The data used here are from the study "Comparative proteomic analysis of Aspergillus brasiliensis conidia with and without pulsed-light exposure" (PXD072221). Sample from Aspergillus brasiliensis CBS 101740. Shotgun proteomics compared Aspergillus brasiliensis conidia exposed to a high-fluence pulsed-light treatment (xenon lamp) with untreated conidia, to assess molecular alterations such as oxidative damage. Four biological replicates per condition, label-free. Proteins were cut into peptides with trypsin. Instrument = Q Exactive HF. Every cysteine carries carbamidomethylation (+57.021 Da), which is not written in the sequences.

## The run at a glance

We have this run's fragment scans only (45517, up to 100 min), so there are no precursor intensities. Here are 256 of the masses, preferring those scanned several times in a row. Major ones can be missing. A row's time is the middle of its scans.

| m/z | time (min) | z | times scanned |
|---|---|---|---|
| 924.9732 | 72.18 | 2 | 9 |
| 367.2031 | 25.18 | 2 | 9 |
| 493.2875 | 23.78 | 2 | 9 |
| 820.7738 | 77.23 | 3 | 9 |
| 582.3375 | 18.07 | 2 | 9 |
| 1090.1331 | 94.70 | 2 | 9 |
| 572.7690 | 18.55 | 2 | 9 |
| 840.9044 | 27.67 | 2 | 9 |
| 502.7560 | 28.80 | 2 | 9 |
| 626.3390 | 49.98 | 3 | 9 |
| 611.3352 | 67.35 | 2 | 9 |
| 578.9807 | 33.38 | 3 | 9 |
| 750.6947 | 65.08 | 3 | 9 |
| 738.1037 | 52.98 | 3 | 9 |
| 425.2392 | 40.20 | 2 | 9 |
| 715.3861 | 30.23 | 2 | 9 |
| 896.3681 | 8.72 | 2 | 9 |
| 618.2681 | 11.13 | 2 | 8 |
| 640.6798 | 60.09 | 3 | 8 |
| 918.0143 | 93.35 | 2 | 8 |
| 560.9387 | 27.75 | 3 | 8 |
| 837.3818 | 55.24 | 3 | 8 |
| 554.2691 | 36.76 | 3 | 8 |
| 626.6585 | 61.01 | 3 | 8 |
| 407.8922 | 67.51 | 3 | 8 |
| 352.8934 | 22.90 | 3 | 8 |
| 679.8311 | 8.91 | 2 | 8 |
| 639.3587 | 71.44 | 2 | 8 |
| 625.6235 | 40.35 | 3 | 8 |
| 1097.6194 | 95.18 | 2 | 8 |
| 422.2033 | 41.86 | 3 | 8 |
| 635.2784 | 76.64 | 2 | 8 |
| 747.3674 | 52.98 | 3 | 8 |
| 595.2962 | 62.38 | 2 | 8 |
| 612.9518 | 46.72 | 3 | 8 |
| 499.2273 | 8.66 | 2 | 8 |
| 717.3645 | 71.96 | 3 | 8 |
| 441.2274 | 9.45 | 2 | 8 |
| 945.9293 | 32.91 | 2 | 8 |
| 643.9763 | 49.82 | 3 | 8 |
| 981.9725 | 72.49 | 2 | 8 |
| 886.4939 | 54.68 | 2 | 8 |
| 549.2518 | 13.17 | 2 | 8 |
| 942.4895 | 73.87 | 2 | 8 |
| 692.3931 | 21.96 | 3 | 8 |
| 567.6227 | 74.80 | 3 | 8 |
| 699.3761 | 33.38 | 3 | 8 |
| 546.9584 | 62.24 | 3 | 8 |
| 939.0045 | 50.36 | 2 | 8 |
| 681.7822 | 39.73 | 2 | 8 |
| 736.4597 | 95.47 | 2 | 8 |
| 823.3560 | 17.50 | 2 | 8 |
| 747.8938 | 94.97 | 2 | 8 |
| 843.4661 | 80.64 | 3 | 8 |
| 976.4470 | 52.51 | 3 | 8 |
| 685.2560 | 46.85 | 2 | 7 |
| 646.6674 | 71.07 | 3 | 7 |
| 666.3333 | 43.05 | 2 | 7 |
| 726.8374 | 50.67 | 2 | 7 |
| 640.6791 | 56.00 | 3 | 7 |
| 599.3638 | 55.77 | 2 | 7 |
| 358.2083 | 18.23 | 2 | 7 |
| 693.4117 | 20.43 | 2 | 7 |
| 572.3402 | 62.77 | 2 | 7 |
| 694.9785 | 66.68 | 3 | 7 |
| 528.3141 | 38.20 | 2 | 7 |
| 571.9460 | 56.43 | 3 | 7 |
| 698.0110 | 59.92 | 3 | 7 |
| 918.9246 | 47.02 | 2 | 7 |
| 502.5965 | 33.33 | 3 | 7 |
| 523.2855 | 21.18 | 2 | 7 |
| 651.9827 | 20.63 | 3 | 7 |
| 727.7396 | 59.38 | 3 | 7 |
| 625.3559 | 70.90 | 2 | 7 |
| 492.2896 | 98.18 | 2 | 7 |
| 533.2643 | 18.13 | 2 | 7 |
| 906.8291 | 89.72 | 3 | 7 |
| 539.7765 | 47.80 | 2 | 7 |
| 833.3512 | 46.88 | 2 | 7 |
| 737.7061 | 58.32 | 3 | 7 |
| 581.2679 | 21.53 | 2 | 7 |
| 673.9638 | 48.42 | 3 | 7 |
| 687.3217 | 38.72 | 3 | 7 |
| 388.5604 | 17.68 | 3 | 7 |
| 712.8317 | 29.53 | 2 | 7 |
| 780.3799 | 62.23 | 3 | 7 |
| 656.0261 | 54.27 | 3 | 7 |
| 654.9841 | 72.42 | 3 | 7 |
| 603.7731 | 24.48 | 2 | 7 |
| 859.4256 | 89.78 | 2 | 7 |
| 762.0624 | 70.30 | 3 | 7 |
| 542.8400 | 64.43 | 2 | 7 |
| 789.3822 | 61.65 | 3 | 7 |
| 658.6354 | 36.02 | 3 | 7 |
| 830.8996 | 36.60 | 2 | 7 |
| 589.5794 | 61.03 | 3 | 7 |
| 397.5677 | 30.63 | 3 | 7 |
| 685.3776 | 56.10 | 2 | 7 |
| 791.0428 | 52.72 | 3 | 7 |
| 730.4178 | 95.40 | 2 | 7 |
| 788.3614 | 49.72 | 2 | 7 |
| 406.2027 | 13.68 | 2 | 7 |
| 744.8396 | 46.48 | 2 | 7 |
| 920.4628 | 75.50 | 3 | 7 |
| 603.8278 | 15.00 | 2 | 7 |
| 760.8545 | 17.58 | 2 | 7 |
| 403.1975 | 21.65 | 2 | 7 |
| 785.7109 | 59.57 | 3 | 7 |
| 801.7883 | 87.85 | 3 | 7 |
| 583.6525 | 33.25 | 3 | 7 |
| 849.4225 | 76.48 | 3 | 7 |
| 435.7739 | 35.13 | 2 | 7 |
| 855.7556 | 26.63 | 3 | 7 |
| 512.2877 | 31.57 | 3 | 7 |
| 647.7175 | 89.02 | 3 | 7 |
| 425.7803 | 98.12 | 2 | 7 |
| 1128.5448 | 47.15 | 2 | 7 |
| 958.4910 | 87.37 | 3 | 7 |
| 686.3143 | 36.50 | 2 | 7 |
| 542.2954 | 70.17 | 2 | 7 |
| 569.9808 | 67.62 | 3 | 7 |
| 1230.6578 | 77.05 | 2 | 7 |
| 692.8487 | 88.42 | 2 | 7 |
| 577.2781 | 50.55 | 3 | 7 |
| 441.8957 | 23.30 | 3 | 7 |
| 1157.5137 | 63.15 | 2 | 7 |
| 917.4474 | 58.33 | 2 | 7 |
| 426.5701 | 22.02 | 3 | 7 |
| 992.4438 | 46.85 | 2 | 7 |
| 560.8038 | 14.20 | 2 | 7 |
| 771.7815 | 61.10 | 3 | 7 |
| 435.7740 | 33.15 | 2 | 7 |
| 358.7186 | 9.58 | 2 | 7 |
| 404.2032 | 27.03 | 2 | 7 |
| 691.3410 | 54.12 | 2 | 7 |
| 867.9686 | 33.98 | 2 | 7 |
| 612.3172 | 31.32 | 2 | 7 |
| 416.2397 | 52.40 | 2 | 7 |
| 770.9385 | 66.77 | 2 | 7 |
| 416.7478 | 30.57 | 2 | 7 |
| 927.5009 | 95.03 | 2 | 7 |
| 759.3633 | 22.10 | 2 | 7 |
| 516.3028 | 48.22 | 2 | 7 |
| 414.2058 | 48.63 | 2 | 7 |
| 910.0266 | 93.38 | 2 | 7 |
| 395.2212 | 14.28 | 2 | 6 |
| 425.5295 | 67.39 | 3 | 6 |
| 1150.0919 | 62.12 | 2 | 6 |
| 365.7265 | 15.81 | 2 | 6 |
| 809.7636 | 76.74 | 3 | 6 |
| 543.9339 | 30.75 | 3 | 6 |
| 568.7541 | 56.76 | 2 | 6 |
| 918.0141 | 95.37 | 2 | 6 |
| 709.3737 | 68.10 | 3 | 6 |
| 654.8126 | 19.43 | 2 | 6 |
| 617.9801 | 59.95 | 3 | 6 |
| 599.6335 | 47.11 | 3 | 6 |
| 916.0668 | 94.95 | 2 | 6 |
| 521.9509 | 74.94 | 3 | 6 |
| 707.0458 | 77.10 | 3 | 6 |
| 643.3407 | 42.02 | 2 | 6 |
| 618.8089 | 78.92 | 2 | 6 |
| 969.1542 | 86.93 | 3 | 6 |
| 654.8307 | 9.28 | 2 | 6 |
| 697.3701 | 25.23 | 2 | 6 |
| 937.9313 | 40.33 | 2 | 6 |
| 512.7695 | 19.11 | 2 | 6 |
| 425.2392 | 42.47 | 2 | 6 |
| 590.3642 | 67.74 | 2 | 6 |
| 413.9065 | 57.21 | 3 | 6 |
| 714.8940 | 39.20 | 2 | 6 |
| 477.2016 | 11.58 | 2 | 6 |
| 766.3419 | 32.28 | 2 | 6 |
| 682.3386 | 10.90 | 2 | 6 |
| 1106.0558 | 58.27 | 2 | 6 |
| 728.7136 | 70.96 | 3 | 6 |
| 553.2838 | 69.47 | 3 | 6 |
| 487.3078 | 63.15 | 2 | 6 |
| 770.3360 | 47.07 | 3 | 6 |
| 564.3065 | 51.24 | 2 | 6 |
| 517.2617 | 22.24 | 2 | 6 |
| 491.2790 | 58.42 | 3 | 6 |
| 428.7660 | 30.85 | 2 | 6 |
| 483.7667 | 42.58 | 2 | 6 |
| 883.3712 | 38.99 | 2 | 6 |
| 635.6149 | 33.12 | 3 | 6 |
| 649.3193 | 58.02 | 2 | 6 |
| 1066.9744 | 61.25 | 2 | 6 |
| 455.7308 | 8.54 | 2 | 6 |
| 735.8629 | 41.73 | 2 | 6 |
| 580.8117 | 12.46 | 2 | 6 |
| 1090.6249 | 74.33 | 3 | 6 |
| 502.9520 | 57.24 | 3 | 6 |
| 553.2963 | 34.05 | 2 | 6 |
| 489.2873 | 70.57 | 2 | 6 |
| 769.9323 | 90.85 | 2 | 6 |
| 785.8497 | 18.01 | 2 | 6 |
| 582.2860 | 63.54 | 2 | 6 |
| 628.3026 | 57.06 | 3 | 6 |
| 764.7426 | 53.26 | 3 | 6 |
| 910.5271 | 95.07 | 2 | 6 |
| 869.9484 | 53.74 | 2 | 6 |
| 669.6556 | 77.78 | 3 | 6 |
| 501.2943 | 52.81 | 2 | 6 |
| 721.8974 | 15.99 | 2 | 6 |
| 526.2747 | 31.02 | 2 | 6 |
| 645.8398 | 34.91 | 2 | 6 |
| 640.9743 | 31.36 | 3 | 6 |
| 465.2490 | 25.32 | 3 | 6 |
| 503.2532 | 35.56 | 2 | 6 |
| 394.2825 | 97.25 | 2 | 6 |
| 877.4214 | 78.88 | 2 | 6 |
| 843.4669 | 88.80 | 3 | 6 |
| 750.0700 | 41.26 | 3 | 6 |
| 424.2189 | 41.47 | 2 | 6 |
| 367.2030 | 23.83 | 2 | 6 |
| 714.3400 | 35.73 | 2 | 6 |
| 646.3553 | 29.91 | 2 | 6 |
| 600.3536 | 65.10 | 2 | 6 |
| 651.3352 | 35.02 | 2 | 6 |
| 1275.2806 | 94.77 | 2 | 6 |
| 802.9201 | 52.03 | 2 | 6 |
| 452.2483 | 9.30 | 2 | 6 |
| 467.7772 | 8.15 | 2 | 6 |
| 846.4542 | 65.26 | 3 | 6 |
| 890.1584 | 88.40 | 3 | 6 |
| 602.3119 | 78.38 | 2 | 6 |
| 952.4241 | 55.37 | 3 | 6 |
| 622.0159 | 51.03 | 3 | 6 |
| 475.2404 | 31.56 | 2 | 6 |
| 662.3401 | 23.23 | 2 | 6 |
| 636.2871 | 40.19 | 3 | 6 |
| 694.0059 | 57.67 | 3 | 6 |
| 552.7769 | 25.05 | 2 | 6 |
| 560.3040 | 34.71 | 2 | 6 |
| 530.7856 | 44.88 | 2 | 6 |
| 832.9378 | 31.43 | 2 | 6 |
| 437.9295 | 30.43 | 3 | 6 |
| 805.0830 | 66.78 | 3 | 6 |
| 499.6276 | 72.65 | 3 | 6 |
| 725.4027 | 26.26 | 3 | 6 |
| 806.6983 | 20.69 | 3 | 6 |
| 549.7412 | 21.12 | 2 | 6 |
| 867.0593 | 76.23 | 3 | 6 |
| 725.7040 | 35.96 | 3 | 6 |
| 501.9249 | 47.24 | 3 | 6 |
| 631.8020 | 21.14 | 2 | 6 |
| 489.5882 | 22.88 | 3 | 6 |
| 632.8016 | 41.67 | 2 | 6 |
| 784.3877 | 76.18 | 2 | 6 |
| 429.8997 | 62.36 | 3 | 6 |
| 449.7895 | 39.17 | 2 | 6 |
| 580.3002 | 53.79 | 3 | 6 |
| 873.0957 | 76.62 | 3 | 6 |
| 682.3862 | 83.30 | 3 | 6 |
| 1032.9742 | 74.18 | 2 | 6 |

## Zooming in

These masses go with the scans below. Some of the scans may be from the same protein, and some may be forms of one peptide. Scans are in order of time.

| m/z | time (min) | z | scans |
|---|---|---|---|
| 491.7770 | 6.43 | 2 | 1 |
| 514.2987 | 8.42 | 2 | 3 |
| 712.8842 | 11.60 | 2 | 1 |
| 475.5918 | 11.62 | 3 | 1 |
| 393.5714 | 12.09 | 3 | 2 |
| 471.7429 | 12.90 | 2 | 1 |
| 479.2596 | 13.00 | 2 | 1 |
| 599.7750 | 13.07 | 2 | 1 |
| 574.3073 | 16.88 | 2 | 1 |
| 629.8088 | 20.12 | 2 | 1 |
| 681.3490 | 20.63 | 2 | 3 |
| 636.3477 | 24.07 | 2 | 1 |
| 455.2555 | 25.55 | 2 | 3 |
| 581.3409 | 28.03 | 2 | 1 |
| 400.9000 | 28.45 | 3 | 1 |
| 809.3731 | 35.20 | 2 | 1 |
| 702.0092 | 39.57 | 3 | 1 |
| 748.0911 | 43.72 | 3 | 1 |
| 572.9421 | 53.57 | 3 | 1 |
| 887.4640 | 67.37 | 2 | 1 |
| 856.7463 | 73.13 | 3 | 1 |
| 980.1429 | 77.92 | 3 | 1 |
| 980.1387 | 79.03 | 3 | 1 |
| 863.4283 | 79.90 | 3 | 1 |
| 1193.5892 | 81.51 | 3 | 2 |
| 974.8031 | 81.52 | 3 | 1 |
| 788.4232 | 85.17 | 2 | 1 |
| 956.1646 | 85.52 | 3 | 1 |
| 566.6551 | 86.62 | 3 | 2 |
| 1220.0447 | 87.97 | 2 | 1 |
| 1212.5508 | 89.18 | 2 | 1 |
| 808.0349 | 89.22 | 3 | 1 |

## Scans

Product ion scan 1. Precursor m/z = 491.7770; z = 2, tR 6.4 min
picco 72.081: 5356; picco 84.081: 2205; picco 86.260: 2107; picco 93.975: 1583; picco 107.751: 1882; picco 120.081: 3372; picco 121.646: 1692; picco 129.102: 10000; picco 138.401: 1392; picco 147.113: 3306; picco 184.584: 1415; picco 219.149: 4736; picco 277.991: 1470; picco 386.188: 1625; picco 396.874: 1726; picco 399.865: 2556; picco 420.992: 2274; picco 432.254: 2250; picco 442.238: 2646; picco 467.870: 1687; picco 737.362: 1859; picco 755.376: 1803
What each peak is: y(1) +K 147.113, y(3) +WV 432.254, y(6) +DHA 755.376, y(7)++ +K 442.238, b(6) 737.362, y(1)-H2O 129.102, imm. V 72.081, imm. K-NH3 84.081
Sequences that fit:
- VKDHAWVK | high

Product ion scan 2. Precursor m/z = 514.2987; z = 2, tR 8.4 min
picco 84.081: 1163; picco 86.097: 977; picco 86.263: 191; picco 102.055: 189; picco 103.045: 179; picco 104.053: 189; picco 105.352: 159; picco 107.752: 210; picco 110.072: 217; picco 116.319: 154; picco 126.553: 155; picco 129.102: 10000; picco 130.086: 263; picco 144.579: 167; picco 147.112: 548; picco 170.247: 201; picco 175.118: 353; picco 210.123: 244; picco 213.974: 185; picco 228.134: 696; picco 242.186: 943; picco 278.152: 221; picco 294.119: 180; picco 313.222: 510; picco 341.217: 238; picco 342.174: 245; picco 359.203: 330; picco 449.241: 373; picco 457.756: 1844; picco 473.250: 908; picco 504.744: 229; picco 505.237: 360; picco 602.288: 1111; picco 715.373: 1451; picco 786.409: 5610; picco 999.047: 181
What each peak is: y(1) +R 175.118, y(3) +PS 359.203, y(4) +N 473.250, y(5) +E 602.288, y(6) +I 715.373, y(7) +A 786.409, y(8)++ +K 457.756, b(2) +IK 242.186, b(3) +A 313.222, y(3)-NH3 342.174, y(8)-NH3++ 449.241, imm. K-NH3 84.081, imm. L/I 86.097, imm. E 102.055
Sequences that fit:
- IKAIENPSR | high

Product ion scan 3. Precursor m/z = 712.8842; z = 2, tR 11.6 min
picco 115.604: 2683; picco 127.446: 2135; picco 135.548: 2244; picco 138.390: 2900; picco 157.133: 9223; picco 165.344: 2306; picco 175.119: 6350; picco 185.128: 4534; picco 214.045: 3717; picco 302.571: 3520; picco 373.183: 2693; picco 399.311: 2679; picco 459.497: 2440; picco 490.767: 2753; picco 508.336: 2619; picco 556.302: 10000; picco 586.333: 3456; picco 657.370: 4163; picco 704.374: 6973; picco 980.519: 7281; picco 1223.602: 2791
What each peak is: y(1) +R 175.119, y(5) 586.333, y(6) +A 657.370, y(10)++ 556.302, b(2) +AI 185.128, y(3)-NH3 373.183, y(9)-NH3 980.519, y(9)-NH3++ 490.767, y(11)-NH3 1223.602, a(2) 157.133, precursor-NH3++ 704.374
Sequences that fit:
- AIENPSRAPVQSR | fairly high

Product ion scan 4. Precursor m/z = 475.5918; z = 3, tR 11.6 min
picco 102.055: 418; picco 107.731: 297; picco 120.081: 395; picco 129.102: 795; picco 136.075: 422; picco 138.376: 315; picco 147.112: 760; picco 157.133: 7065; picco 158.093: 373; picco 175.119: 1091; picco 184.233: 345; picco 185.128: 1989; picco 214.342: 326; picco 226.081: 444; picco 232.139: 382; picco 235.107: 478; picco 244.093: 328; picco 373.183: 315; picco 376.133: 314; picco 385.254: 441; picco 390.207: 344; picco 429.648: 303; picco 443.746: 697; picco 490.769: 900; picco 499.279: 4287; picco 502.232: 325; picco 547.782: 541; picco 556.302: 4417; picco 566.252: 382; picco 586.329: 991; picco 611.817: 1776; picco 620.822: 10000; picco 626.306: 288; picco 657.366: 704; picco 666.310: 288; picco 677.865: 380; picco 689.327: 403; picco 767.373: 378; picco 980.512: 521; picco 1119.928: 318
The same neutral mass as scan 3, in a different charge state and at about the same time. Shared peaks include that scan's b(2), y(1), y(5), y(6) and y(10)++.
What each peak is: y(1) +R 175.119, y(3) +QS 390.207, y(5) +PV 586.329, y(6) +A 657.366, y(9)++ +PSR 499.279, y(10)++ +N 556.302, y(11)++ +E 620.822, b(2) +AI 185.128, y(1)-NH3 158.093, y(3)-NH3 373.183, y(9)-NH3++ 490.769, y(10)-NH3++ 547.782, y(11)-H2O++ 611.817, a(2) 157.133, internal EN-H2O 226.081, internal EN 244.093, imm. E 102.055
Sequences that fit:
- AIENPSRAPVQSR | high

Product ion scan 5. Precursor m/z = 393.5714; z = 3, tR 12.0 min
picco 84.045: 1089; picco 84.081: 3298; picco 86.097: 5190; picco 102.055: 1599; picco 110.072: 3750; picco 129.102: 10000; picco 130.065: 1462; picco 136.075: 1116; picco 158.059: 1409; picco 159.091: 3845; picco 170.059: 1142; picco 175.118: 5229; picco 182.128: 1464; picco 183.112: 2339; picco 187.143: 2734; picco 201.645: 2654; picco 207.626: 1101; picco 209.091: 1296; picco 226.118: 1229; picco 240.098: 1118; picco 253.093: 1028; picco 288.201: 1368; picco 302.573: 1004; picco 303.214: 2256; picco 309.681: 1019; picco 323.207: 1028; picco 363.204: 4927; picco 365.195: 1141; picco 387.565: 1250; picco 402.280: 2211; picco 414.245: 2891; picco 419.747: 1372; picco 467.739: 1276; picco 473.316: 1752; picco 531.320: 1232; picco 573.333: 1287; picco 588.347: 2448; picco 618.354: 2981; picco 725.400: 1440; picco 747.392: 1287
What each peak is: y(1) +R 175.118, y(2) +I 288.201, y(4) +GK 473.316, y(5) +D 588.347, y(6) +H 725.400, y(6)++ 363.204, y(7)++ +I 419.747, b(3)-H2O 323.207, precursor-H2O+++ 387.565, imm. Q-NH3 84.045, imm. K-NH3 84.081, imm. L/I 86.097, imm. H 110.072
Sequences that fit:
- QVIIHDGKIR | high
Likely also present: DKWESEVKR (3+, m/z 392.87): y(2) 303.214, y(3) 402.280, y(4) 531.320, y(5) 618.354, y(6) 747.392

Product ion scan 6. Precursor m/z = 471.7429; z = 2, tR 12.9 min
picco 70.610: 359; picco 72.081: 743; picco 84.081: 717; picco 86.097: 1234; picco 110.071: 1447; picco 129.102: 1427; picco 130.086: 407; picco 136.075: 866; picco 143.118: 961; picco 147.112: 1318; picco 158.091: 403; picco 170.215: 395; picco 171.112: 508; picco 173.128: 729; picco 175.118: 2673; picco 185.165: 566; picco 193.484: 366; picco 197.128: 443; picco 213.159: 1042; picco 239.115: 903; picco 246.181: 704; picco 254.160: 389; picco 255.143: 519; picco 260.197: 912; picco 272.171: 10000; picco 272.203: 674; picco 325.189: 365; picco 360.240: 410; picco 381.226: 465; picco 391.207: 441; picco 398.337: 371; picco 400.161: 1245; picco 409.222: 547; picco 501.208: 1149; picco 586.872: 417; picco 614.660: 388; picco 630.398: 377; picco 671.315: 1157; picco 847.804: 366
What each peak is: y(1) +R 175.118, y(2) +P 272.171, b(2) +AV 171.112, b(4) +TH 409.222, b(6) +FD 671.315, y(1)-NH3 158.091, y(2)-H2O 254.160, y(2)-NH3 255.143, b(4)-H2O 391.207, a(2) 143.118, a(4) 381.226, internal TH 239.115, internal HFD 400.161, internal THFD 501.208, imm. V 72.081, imm. H 110.071
Sequences that fit:
- AVTHFDPR | fairly high

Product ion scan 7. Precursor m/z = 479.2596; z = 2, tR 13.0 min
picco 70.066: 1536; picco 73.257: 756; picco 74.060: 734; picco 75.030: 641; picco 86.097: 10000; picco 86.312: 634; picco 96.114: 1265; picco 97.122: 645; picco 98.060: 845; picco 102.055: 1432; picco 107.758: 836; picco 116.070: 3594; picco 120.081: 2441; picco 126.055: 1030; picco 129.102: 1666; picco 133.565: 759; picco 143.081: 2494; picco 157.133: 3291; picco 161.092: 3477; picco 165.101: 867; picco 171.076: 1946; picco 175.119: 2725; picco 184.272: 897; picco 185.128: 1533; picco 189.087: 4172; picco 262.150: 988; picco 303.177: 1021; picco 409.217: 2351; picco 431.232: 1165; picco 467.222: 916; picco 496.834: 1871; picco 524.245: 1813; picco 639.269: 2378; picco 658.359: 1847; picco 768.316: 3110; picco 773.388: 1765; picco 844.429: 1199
What each peak is: y(1) +R 175.119, y(2) +Q 303.177, y(3) +Q 431.232, y(5) +NI 658.359, y(6) +D 773.388, y(7) +A 844.429, b(2) +LA 185.128, a(2) 157.133, imm. L/I 86.097
Sequences that fit:
- LADNIQQR | high

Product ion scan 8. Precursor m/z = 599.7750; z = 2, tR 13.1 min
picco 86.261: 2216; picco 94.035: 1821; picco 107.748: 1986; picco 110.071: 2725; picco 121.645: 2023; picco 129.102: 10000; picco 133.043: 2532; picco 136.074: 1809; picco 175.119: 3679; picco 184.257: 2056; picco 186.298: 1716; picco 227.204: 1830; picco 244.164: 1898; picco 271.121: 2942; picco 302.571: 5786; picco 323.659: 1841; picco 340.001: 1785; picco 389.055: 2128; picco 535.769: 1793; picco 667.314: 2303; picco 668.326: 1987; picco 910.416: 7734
What each peak is: y(1) +R 175.119, y(7) 667.314, y(9) +GW 910.416, b(2)-H2O 271.121, a(1) 133.043, imm. Y 136.074
Sequences that fit:
- CKGWAYSGGGR | fairly high

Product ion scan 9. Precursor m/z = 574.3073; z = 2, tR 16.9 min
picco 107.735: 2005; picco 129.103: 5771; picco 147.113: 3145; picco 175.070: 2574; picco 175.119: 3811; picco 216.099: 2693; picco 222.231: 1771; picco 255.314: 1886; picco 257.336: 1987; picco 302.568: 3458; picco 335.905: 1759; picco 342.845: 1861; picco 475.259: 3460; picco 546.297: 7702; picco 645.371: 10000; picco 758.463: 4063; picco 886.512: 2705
What each peak is: y(1) +R 175.119, y(4) +ATQ 475.259, y(5) +A 546.297, y(6) +V 645.371, y(7) +L 758.463, y(8) +Q 886.512, b(2) +SS 175.070, internal SQ 216.099
Sequences that fit:
- SSSQLVAATQR | high

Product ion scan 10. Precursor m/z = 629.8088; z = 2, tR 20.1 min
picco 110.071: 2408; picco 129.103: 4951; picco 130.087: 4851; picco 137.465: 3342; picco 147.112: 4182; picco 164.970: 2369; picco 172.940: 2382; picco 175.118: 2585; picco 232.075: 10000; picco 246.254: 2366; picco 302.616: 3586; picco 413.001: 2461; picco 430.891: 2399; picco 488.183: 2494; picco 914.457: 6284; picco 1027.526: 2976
What each peak is: y(1) +K 147.112, y(8) 914.457, y(9) +L 1027.526, b(2) +AC 232.075, y(1)-H2O 129.103, y(1)-NH3 130.087, imm. H 110.071
Sequences that fit:
- ACLSLHDESVK | fairly high

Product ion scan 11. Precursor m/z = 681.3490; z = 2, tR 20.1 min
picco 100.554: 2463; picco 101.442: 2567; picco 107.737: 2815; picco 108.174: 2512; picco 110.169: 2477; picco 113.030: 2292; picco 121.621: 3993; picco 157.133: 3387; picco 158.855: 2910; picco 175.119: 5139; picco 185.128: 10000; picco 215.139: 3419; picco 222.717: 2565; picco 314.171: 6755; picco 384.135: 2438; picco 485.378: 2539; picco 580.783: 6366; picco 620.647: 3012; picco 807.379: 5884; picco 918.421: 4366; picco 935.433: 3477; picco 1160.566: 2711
What each peak is: y(8) 807.379, y(9) +Q 935.433, b(2) +LA 185.128, b(3) +E 314.171, y(9)-NH3 918.421, y(11)-NH3++ 580.783, a(2) 157.133
Sequences that fit:
- LAELQSNAAETSK | fairly high

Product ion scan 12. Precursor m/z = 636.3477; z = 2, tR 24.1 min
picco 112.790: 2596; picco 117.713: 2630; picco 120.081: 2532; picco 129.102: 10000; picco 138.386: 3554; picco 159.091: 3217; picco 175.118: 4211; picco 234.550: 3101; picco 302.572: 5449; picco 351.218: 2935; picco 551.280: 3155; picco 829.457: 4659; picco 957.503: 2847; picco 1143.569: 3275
What each peak is: y(1) +R 175.118, y(8) 829.457, y(9) +Q 957.503, y(10) +W 1143.569, imm. W 159.091
Sequences that fit:
- KWQGQVEGLAR | fairly high

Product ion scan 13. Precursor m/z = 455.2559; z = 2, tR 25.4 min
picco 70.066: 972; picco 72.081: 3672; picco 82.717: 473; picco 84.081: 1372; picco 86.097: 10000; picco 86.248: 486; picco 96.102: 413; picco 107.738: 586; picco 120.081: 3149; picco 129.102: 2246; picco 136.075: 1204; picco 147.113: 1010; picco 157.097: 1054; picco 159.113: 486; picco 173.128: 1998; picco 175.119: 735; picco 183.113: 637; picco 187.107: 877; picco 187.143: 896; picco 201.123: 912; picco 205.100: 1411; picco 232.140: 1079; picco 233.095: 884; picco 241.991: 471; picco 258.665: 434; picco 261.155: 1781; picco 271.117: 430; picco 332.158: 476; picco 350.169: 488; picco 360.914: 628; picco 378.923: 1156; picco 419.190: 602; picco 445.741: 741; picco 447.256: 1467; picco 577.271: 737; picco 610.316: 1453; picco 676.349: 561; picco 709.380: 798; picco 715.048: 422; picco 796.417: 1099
What each peak is: y(1) +K 147.113, y(2) +N 261.155, y(4) +SV 447.256, y(5) +Y 610.316, y(6) +V 709.380, y(7) +S 796.417, b(2) +IS 201.123, y(1)-H2O 129.102, b(2)-H2O 183.113, a(2) 173.128, internal SV-CO 159.113, internal SV 187.107, internal SVY-H2O 332.158, internal SVY 350.169, imm. V 72.081, imm. K-NH3 84.081, imm. L/I 86.097, imm. Y 136.075
Sequences that fit:
- ISVYSVNK | high

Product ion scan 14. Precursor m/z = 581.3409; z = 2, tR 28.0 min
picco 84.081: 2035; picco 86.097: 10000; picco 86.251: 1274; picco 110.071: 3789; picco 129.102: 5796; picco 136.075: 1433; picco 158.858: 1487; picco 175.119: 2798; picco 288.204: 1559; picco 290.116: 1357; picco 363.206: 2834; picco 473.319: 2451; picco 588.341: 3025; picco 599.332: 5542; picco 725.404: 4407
Relative to scan 5, the neutral mass is about 17.03 Da lighter. Recurring here: that scan's y(1), y(2), y(4), y(5), y(6) and y(6)++.
What each peak is: y(1) +R 175.119, y(2) +I 288.204, y(4) +GK 473.319, y(5) +D 588.341, y(6) +H 725.404, y(6)++ 363.206, imm. K-NH3 84.081, imm. L/I 86.097, imm. H 110.071
Sequences that fit:
- [Gln->pyro-Glu]-QVIIHDGKIR | high

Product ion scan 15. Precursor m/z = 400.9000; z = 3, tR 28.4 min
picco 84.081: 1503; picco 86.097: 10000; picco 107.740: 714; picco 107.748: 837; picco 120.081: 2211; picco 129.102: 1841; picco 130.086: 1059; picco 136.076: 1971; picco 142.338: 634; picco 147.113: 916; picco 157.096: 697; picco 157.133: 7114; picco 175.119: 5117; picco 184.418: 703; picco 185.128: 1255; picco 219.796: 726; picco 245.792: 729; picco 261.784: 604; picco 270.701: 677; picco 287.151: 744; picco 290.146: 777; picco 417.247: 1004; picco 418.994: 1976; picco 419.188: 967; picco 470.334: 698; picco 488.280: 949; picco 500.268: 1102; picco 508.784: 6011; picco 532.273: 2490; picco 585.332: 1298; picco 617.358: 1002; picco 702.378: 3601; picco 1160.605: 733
What each peak is: y(1) +R 175.119, y(3) +LE 417.247, y(4) +A 488.280, y(5) +P 585.332, y(8)++ +FRQ 508.784, b(2) +AI 185.128, y(8)-NH3++ 500.268, a(2) 157.133, imm. L/I 86.097, imm. F 120.081
Sequences that fit:
- AIFRQPALER | high

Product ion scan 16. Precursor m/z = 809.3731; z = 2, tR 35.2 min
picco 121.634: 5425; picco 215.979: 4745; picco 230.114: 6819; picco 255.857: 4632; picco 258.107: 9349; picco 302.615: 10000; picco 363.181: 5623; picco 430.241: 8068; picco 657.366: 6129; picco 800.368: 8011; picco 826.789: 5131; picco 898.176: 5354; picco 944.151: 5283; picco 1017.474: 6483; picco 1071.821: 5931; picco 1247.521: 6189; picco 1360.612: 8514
What each peak is: y(4) 430.241, y(6) +LN 657.366, y(13) 1360.612, b(2) +QE 258.107, a(2) 230.114, precursor-H2O++ 800.368
Sequences that fit:
- QEIDDSSADLNPTGR | low

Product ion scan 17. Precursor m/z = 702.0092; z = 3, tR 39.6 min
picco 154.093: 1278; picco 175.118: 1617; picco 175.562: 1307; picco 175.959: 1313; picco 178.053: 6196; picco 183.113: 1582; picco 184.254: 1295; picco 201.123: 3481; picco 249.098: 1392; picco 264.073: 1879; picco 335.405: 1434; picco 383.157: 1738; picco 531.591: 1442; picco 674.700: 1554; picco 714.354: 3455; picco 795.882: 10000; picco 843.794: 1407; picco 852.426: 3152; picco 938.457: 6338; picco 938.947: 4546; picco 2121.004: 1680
What each peak is: y(1) +R 175.118, y(12)++ 714.354, y(13)++ +Y 795.882, y(14)++ +I 852.426, y(16)++ +GD 938.457, b(4)-H2O 383.157, a(2) 201.123
Sequences that fit:
- EVGDIYATREPGEVFHER | fairly high

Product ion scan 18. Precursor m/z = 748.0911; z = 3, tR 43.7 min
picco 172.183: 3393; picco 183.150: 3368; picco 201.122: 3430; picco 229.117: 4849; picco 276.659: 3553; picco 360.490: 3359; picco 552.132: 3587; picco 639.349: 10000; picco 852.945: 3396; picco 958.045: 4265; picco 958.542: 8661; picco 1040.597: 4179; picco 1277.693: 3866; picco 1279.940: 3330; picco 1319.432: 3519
What each peak is: y(10) 1277.693, y(10)++ 639.349, y(16)++ 958.045, b(2) +DL 229.117, a(2) 201.122, y(16)++ isotope 958.542
Sequences that fit:
- DLVPILAKDPHKQEEIIQR | low

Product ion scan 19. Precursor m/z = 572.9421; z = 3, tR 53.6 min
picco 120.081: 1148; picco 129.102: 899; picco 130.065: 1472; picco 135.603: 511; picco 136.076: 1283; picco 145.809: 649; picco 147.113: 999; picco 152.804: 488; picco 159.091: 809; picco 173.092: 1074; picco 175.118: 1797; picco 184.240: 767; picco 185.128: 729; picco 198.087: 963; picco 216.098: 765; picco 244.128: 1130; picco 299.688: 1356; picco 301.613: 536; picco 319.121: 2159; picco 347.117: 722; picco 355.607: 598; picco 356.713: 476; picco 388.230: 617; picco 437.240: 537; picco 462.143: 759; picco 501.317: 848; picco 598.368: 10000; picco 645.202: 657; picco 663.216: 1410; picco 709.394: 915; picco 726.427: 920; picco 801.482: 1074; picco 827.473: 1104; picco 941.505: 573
What each peak is: y(1) +R 175.118, y(3) +NV 388.230, y(4) +L 501.317, y(5) +P 598.368, y(5)++ 299.688, y(6) +Q 726.427, y(7) +T 827.473, b(2) +CW 347.117, b(3) +D 462.143, b(5) +NS 663.216, y(6)-NH3 709.394, a(2) 319.121, internal NT-H2O 198.087, internal NT 216.098, imm. W 159.091
Sequences that fit:
- CWDNSLNTQPLNVR | high

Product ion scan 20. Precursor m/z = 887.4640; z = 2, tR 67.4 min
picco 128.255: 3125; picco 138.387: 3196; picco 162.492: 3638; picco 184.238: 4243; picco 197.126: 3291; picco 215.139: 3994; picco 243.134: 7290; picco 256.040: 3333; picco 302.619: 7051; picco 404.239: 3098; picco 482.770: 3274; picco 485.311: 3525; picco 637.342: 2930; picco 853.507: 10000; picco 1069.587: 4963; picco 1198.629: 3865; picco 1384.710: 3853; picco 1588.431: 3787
What each peak is: y(5) 485.311, y(9) 853.507, y(11) +SE 1069.587, y(12) +E 1198.629, y(14) +SV 1384.710, b(2) +IE 243.134, y(10)-H2O++ 482.770, a(2) 215.139
Sequences that fit:
- IEFSVESEPLGTAGPLK | fairly high

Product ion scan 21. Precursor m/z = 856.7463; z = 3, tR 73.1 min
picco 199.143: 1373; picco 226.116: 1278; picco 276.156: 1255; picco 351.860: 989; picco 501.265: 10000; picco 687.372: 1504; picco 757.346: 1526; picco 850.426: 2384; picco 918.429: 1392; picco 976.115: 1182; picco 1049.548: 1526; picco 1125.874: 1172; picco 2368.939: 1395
What each peak is: y(2) +EK 276.156, y(4) +PQ 501.265, y(6) +SV 687.372, y(7) +Y 850.426, b(14)-H2O++ 757.346, internal PQ 226.116
Sequences that fit:
- WPERVELSADGGFSWYSVPQEK picked at isotope +1 | low

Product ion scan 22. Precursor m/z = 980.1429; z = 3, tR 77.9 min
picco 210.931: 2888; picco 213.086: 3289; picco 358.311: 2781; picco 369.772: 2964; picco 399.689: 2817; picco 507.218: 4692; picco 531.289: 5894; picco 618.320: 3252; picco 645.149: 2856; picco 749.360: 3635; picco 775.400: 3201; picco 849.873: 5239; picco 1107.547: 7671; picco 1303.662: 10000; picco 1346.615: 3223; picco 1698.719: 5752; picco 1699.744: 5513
What each peak is: y(4) 531.289, y(5) +S 618.320, y(6) +M 749.360, y(10) 1107.547, y(12) +PV 1303.662, b(4) 507.218
Sequences that fit:
- YNQTPTDGIQIQEM[Oxidation]PVSSAIMSPWTK | low

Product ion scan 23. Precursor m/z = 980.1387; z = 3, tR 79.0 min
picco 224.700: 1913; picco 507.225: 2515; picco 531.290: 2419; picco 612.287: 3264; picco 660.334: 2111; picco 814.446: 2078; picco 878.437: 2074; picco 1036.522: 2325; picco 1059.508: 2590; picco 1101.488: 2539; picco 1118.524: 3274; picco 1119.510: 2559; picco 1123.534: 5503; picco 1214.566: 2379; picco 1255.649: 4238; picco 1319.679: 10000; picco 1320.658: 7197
What each peak is: y(4) 531.290, y(7) +IM[Oxidation]S 878.437, y(9) +SA 1036.522, y(10) +S 1123.534, y(12) +PV 1319.679, y(12)++ 660.334, b(4) 507.225, b(10) 1118.524, y(7)-CH4SO 814.446, b(10)-NH3 1101.488, b(11)-NH3 1214.566
Sequences that fit:
- YNQTPTDGIQIQEMPVSSAIM[Oxidation]SPWTK | fairly high

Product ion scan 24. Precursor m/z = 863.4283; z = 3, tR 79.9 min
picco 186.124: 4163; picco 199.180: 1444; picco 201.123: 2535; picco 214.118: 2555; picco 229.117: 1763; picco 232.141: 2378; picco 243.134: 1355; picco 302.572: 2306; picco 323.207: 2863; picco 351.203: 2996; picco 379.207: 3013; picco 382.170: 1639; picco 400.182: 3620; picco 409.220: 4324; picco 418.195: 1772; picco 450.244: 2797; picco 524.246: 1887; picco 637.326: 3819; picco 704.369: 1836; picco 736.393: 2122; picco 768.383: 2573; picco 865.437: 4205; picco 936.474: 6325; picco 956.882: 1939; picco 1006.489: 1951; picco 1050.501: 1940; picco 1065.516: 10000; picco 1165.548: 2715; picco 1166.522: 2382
What each peak is: y(3) +SFR 409.220, y(4) +D 524.246, y(5) +L 637.326, y(6) +V 736.393, y(9) +EAE 1065.516, b(5) 418.195, b(9) 768.383, b(10) +P 865.437, b(11) +A 936.474, b(12) +N 1050.501, b(5)-H2O 400.182, internal NV-CO 186.124, internal VE-CO 201.123, internal NV 214.118, internal VE 229.117, internal PGPV 351.203
Sequences that fit:
- TTSGAPGPVPANATSNVEAEVLDSFR picked at isotope +1 | fairly high

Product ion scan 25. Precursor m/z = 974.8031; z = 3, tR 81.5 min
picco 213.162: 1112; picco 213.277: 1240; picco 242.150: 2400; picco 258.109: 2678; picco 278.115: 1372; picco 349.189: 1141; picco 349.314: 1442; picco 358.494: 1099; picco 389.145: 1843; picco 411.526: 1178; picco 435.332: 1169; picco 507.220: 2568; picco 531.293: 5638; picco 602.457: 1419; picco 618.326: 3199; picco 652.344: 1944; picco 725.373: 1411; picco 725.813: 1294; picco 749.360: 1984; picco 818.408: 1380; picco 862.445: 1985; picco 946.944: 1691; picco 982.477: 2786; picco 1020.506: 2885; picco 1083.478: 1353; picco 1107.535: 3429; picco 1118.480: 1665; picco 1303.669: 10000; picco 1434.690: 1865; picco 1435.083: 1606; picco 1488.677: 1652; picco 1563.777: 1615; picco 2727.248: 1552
Against scan 23, this peptide measures about 16.01 Da lighter. The peaks in common include scan 23's b(4) and y(4). Shifted by that mass, divided by the ion's charge: scan 23's y(7) to 862.445, y(9) to 1020.506, y(10) to 1107.535, y(12) to 1303.669, y(12)++ to 652.344.
What each peak is: y(4) 531.293, y(5) +S 618.326, y(6) +M 749.360, y(7) +I 862.445, y(9) +SA 1020.506, y(10) +S 1107.535, y(12) +PV 1303.669, y(12)++ 652.344, y(13) +M 1434.690, y(14) +E 1563.777, b(2) +YN 278.115, b(4) +QT 507.220, b(13) 1488.677, b(3)-NH3 389.145, internal IQ 242.150, internal QE 258.109
Sequences that fit:
- YNQTPTDGIQIQEMPVSSAIMSPWTK | fairly high

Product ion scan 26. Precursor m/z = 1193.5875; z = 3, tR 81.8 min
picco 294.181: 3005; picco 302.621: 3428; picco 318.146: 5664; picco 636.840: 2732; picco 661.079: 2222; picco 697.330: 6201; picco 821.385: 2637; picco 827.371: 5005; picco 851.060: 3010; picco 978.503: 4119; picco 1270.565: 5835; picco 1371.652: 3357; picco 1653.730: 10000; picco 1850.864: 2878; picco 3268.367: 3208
What each peak is: y(9) 1270.565, y(13) 1653.730, y(13)++ 827.371, b(6) 697.330, b(9) +PLA 978.503, internal PVP 294.181
Sequences that fit:
- M[Oxidation]EHLGIPLAPLTFYQPVPGQTPEQYEQYWK picked at isotope +2 | low
- M[Oxidation]EHLGIPLAPLTFYQ[Deamidated]PVPGQTPEQYEQYWK picked at isotope +1 | very low

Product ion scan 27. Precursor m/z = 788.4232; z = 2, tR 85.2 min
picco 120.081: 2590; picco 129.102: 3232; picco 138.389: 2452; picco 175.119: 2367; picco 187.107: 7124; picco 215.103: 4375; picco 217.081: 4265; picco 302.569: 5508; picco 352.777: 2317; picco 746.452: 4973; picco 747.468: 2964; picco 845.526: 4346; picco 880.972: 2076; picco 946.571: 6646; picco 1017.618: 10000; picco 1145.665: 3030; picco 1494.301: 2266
What each peak is: y(1) +R 175.119, y(6) 746.452, y(7) +V 845.526, y(8) +T 946.571, y(9) +A 1017.618, y(10) +Q 1145.665, b(2) +DV 215.103, a(2) 187.107, internal DT 217.081
Sequences that fit:
- DVDTQATVMTLLLR | high

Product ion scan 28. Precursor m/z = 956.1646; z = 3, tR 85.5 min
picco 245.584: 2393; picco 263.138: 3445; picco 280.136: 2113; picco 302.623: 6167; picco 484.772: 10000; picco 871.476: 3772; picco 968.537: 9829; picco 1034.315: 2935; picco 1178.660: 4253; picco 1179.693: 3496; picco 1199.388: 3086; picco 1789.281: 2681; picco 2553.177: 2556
What each peak is: y(9) 871.476, y(10) +P 968.537, y(10)++ 484.772, y(12) +PL 1178.660, b(2) +VY 263.138
Sequences that fit:
- VYFYYSLFYEQIAPLPPSPAATVTK picked at isotope +1 | low

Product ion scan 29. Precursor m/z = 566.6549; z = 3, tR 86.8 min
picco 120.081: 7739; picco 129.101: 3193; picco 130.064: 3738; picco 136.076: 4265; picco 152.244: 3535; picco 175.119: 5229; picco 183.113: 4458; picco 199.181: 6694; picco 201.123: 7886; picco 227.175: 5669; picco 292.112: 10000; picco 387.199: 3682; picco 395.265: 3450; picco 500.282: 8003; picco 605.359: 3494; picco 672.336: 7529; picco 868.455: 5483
What each peak is: y(1) +R 175.119, y(3) +PD 387.199, y(4) +I 500.282, y(6) +GD 672.336, b(2) +LL 227.175, y(8)-CH4SO 868.455, a(2) 199.181
Sequences that fit:
- LLVVVELLM[Oxidation]GDIPDR | fairly high

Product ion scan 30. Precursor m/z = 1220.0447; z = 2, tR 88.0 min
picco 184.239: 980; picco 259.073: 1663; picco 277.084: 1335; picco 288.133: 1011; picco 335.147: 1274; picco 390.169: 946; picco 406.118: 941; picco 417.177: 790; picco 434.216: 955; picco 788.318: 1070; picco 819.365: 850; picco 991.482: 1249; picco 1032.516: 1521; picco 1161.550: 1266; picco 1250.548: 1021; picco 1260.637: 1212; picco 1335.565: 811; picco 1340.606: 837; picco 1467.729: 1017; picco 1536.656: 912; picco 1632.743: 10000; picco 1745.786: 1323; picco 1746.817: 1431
What each peak is: y(2) +CR 335.147, y(3) +V 434.216, y(8) 1032.516, y(10) +VE 1260.637, y(13) +PCD 1632.743, b(2) +TW 288.133, b(3) +E 417.177, b(6)-H2O 788.318, internal EM[Oxidation]-H2O 259.073, internal EM[Oxidation] 277.084, internal M[Oxidation]EL 390.169
Sequences that fit:
- TWEM[Oxidation]ELPCDVEGWIEIVCR picked at isotope +1 | fairly high

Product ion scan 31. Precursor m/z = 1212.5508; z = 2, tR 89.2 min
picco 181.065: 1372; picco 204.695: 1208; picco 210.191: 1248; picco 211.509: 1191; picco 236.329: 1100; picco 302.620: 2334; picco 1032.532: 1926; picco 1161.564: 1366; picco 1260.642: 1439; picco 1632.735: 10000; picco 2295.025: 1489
What each peak is: y(8) 1032.532, y(9) +E 1161.564, y(10) +V 1260.642, y(13) +PCD 1632.735
Sequences that fit:
- TWEMELPCDVEGWIEIVCR picked at isotope +2 | low

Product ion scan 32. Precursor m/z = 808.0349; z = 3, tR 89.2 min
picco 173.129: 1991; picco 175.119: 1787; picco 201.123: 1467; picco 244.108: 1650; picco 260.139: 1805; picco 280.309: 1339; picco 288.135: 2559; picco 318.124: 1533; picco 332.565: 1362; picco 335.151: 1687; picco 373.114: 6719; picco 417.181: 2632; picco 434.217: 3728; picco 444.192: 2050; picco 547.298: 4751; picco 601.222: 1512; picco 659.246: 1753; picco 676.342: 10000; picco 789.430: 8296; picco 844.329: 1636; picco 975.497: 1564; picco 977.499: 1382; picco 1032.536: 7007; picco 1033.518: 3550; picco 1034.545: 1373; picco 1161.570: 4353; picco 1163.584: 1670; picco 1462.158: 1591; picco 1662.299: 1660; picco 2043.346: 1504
What each peak is: y(1) +R 175.119, y(2) +C 335.151, y(3) +V 434.217, y(4) +I 547.298, y(5) +E 676.342, y(6) +I 789.430, y(7) +W 975.497, y(8) +G 1032.536, y(9) +E 1161.570, b(2) +TW 288.135, b(3) +E 417.181, y(2)-NH3 318.124, b(5)-H2O 659.246, a(2) 260.139, internal GW 244.108
Sequences that fit:
- TWEMELPCDVEGWIEIVCR | high

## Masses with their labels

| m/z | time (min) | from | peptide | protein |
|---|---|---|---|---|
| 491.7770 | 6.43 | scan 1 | VKDHAWVK | Mannose-1-phosphate guanyltransferase (A0A1L9UHB7) |
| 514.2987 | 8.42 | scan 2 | IKAIENPSR | Oxidoreductase molybdopterin-binding domain-containing protein (A0A1L9UNY7) |
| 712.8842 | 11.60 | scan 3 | AIENPSRAPVQSR | Oxidoreductase molybdopterin-binding domain-containing protein (A0A1L9UNY7) |
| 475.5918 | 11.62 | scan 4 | AIENPSRAPVQSR | Oxidoreductase molybdopterin-binding domain-containing protein (A0A1L9UNY7) |
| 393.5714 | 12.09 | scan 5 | QVIIHDGKIR | Oxidoreductase molybdopterin-binding domain-containing protein (A0A1L9UNY7) |
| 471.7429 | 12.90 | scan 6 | AVTHFDPR | PCI domain-containing protein (A0A1L9V346) |
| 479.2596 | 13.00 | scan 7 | LADNIQQR | LsmAD domain-containing protein (A0A1L9UR24) |
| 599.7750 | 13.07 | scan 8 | CKGWAYSGGGR | Oxidoreductase molybdopterin-binding domain-containing protein (A0A1L9UNY7) |
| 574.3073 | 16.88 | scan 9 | SSSQLVAATQR | Nucleoprotein TPR/MLP1 domain-containing protein (A0A1L9UNR3) |
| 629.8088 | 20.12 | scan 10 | ACLSLHDESVK | PCI domain-containing protein (A0A1L9V346) |
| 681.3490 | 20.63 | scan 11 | LAELQSNAAETSK | Nucleoprotein TPR/MLP1 domain-containing protein (A0A1L9UNR3) |
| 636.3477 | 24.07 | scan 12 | KWQGQVEGLAR | Nucleoprotein TPR/MLP1 domain-containing protein (A0A1L9UNR3) |
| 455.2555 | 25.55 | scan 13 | ISVYSVNK | Oxidoreductase molybdopterin-binding domain-containing protein (A0A1L9UNY7) |
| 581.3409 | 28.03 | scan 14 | [Gln->pyro-Glu]-QVIIHDGKIR | Oxidoreductase molybdopterin-binding domain-containing protein (A0A1L9UNY7) |
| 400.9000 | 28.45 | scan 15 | AIFRQPALER | PCI domain-containing protein (A0A1L9V346) |
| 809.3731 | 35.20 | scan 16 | QEIDDSSADLNPTGR (uncertain) | Nucleoprotein TPR/MLP1 domain-containing protein (A0A1L9UNR3), if the peptide is right |
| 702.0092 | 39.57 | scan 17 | EVGDIYATREPGEVFHER | PCI domain-containing protein (A0A1L9V346) |
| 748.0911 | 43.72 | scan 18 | DLVPILAKDPHKQEEIIQR (uncertain) | LsmAD domain-containing protein (A0A1L9UR24), if the peptide is right |
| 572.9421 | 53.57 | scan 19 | CWDNSLNTQPLNVR | Oxidoreductase molybdopterin-binding domain-containing protein (A0A1L9UNY7) |
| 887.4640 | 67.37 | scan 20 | IEFSVESEPLGTAGPLK | Mannose-1-phosphate guanyltransferase (A0A1L9UHB7) |
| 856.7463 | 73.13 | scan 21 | WPERVELSADGGFSWYSVPQEK picked at isotope +1 (uncertain) | Oxidoreductase molybdopterin-binding domain-containing protein (A0A1L9UNY7), if the peptide is right |
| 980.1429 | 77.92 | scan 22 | YNQTPTDGIQIQEM[Oxidation]PVSSAIMSPWTK (uncertain) | Oxidoreductase molybdopterin-binding domain-containing protein (A0A1L9UNY7), if the peptide is right |
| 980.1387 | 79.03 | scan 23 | YNQTPTDGIQIQEMPVSSAIM[Oxidation]SPWTK | Oxidoreductase molybdopterin-binding domain-containing protein (A0A1L9UNY7) |
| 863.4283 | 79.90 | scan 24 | TTSGAPGPVPANATSNVEAEVLDSFR picked at isotope +1 | LsmAD domain-containing protein (A0A1L9UR24) |
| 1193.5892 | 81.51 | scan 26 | M[Oxidation]EHLGIPLAPLTFYQPVPGQTPEQYEQYWK picked at isotope +2 (uncertain) | Oxidoreductase molybdopterin-binding domain-containing protein (A0A1L9UNY7), if the peptide is right |
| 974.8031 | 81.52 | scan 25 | YNQTPTDGIQIQEMPVSSAIMSPWTK | Oxidoreductase molybdopterin-binding domain-containing protein (A0A1L9UNY7) |
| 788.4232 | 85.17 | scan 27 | DVDTQATVMTLLLR | PCI domain-containing protein (A0A1L9V346) |
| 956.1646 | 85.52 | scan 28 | VYFYYSLFYEQIAPLPPSPAATVTK picked at isotope +1 (uncertain) | PCI domain-containing protein (A0A1L9V346), if the peptide is right |
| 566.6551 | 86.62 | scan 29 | LLVVVELLM[Oxidation]GDIPDR | PCI domain-containing protein (A0A1L9V346) |
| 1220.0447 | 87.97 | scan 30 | TWEM[Oxidation]ELPCDVEGWIEIVCR picked at isotope +1 | Oxidoreductase molybdopterin-binding domain-containing protein (A0A1L9UNY7) |
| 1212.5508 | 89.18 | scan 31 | TWEMELPCDVEGWIEIVCR picked at isotope +2 (uncertain) | Oxidoreductase molybdopterin-binding domain-containing protein (A0A1L9UNY7), if the peptide is right |
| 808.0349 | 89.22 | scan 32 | TWEMELPCDVEGWIEIVCR | Oxidoreductase molybdopterin-binding domain-containing protein (A0A1L9UNY7) |

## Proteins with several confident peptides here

- Scans 1 and 20: 2 peptides of Mannose-1-phosphate guanyltransferase (ASPBRDRAFT_196573, A0A1L9UHB7). These scans cover residues 75-91 and 301-308 of its 364 residues.
- Scans 2, 3, 4, 5, 8, 13, 14, 19, 23, 25, 30 and 32: 8 peptides of Oxidoreductase molybdopterin-binding domain-containing protein (ASPBRDRAFT_173972, A0A1L9UNY7). These scans cover residues 363-377, 389-435, 468-500 and 516-523 of its 573 residues. Scans 21, 22, 26 and 31 may belong here too.
- Scans 6, 10, 15, 17, 27 and 29: 6 peptides of PCI domain-containing protein (ASPBRDRAFT_112510, A0A1L9V346). These scans cover residues 177-184, 348-361, 437-461, 568-585 and 588-598 of its 1112 residues. Scan 28 may belong here too.
- Scans 7 and 24: 2 peptides of LsmAD domain-containing protein (ASPBRDRAFT_526563, A0A1L9UR24). These scans cover residues 423-448 and 597-604 of its 1061 residues. Scan 18 may belong here too.
- Scans 9, 11 and 12: 3 peptides of Nucleoprotein TPR/MLP1 domain-containing protein (ASPBRDRAFT_498567, A0A1L9UNR3). These scans cover residues 300-312, 489-499 and 727-737 of its 910 residues. Scan 16 may belong here too.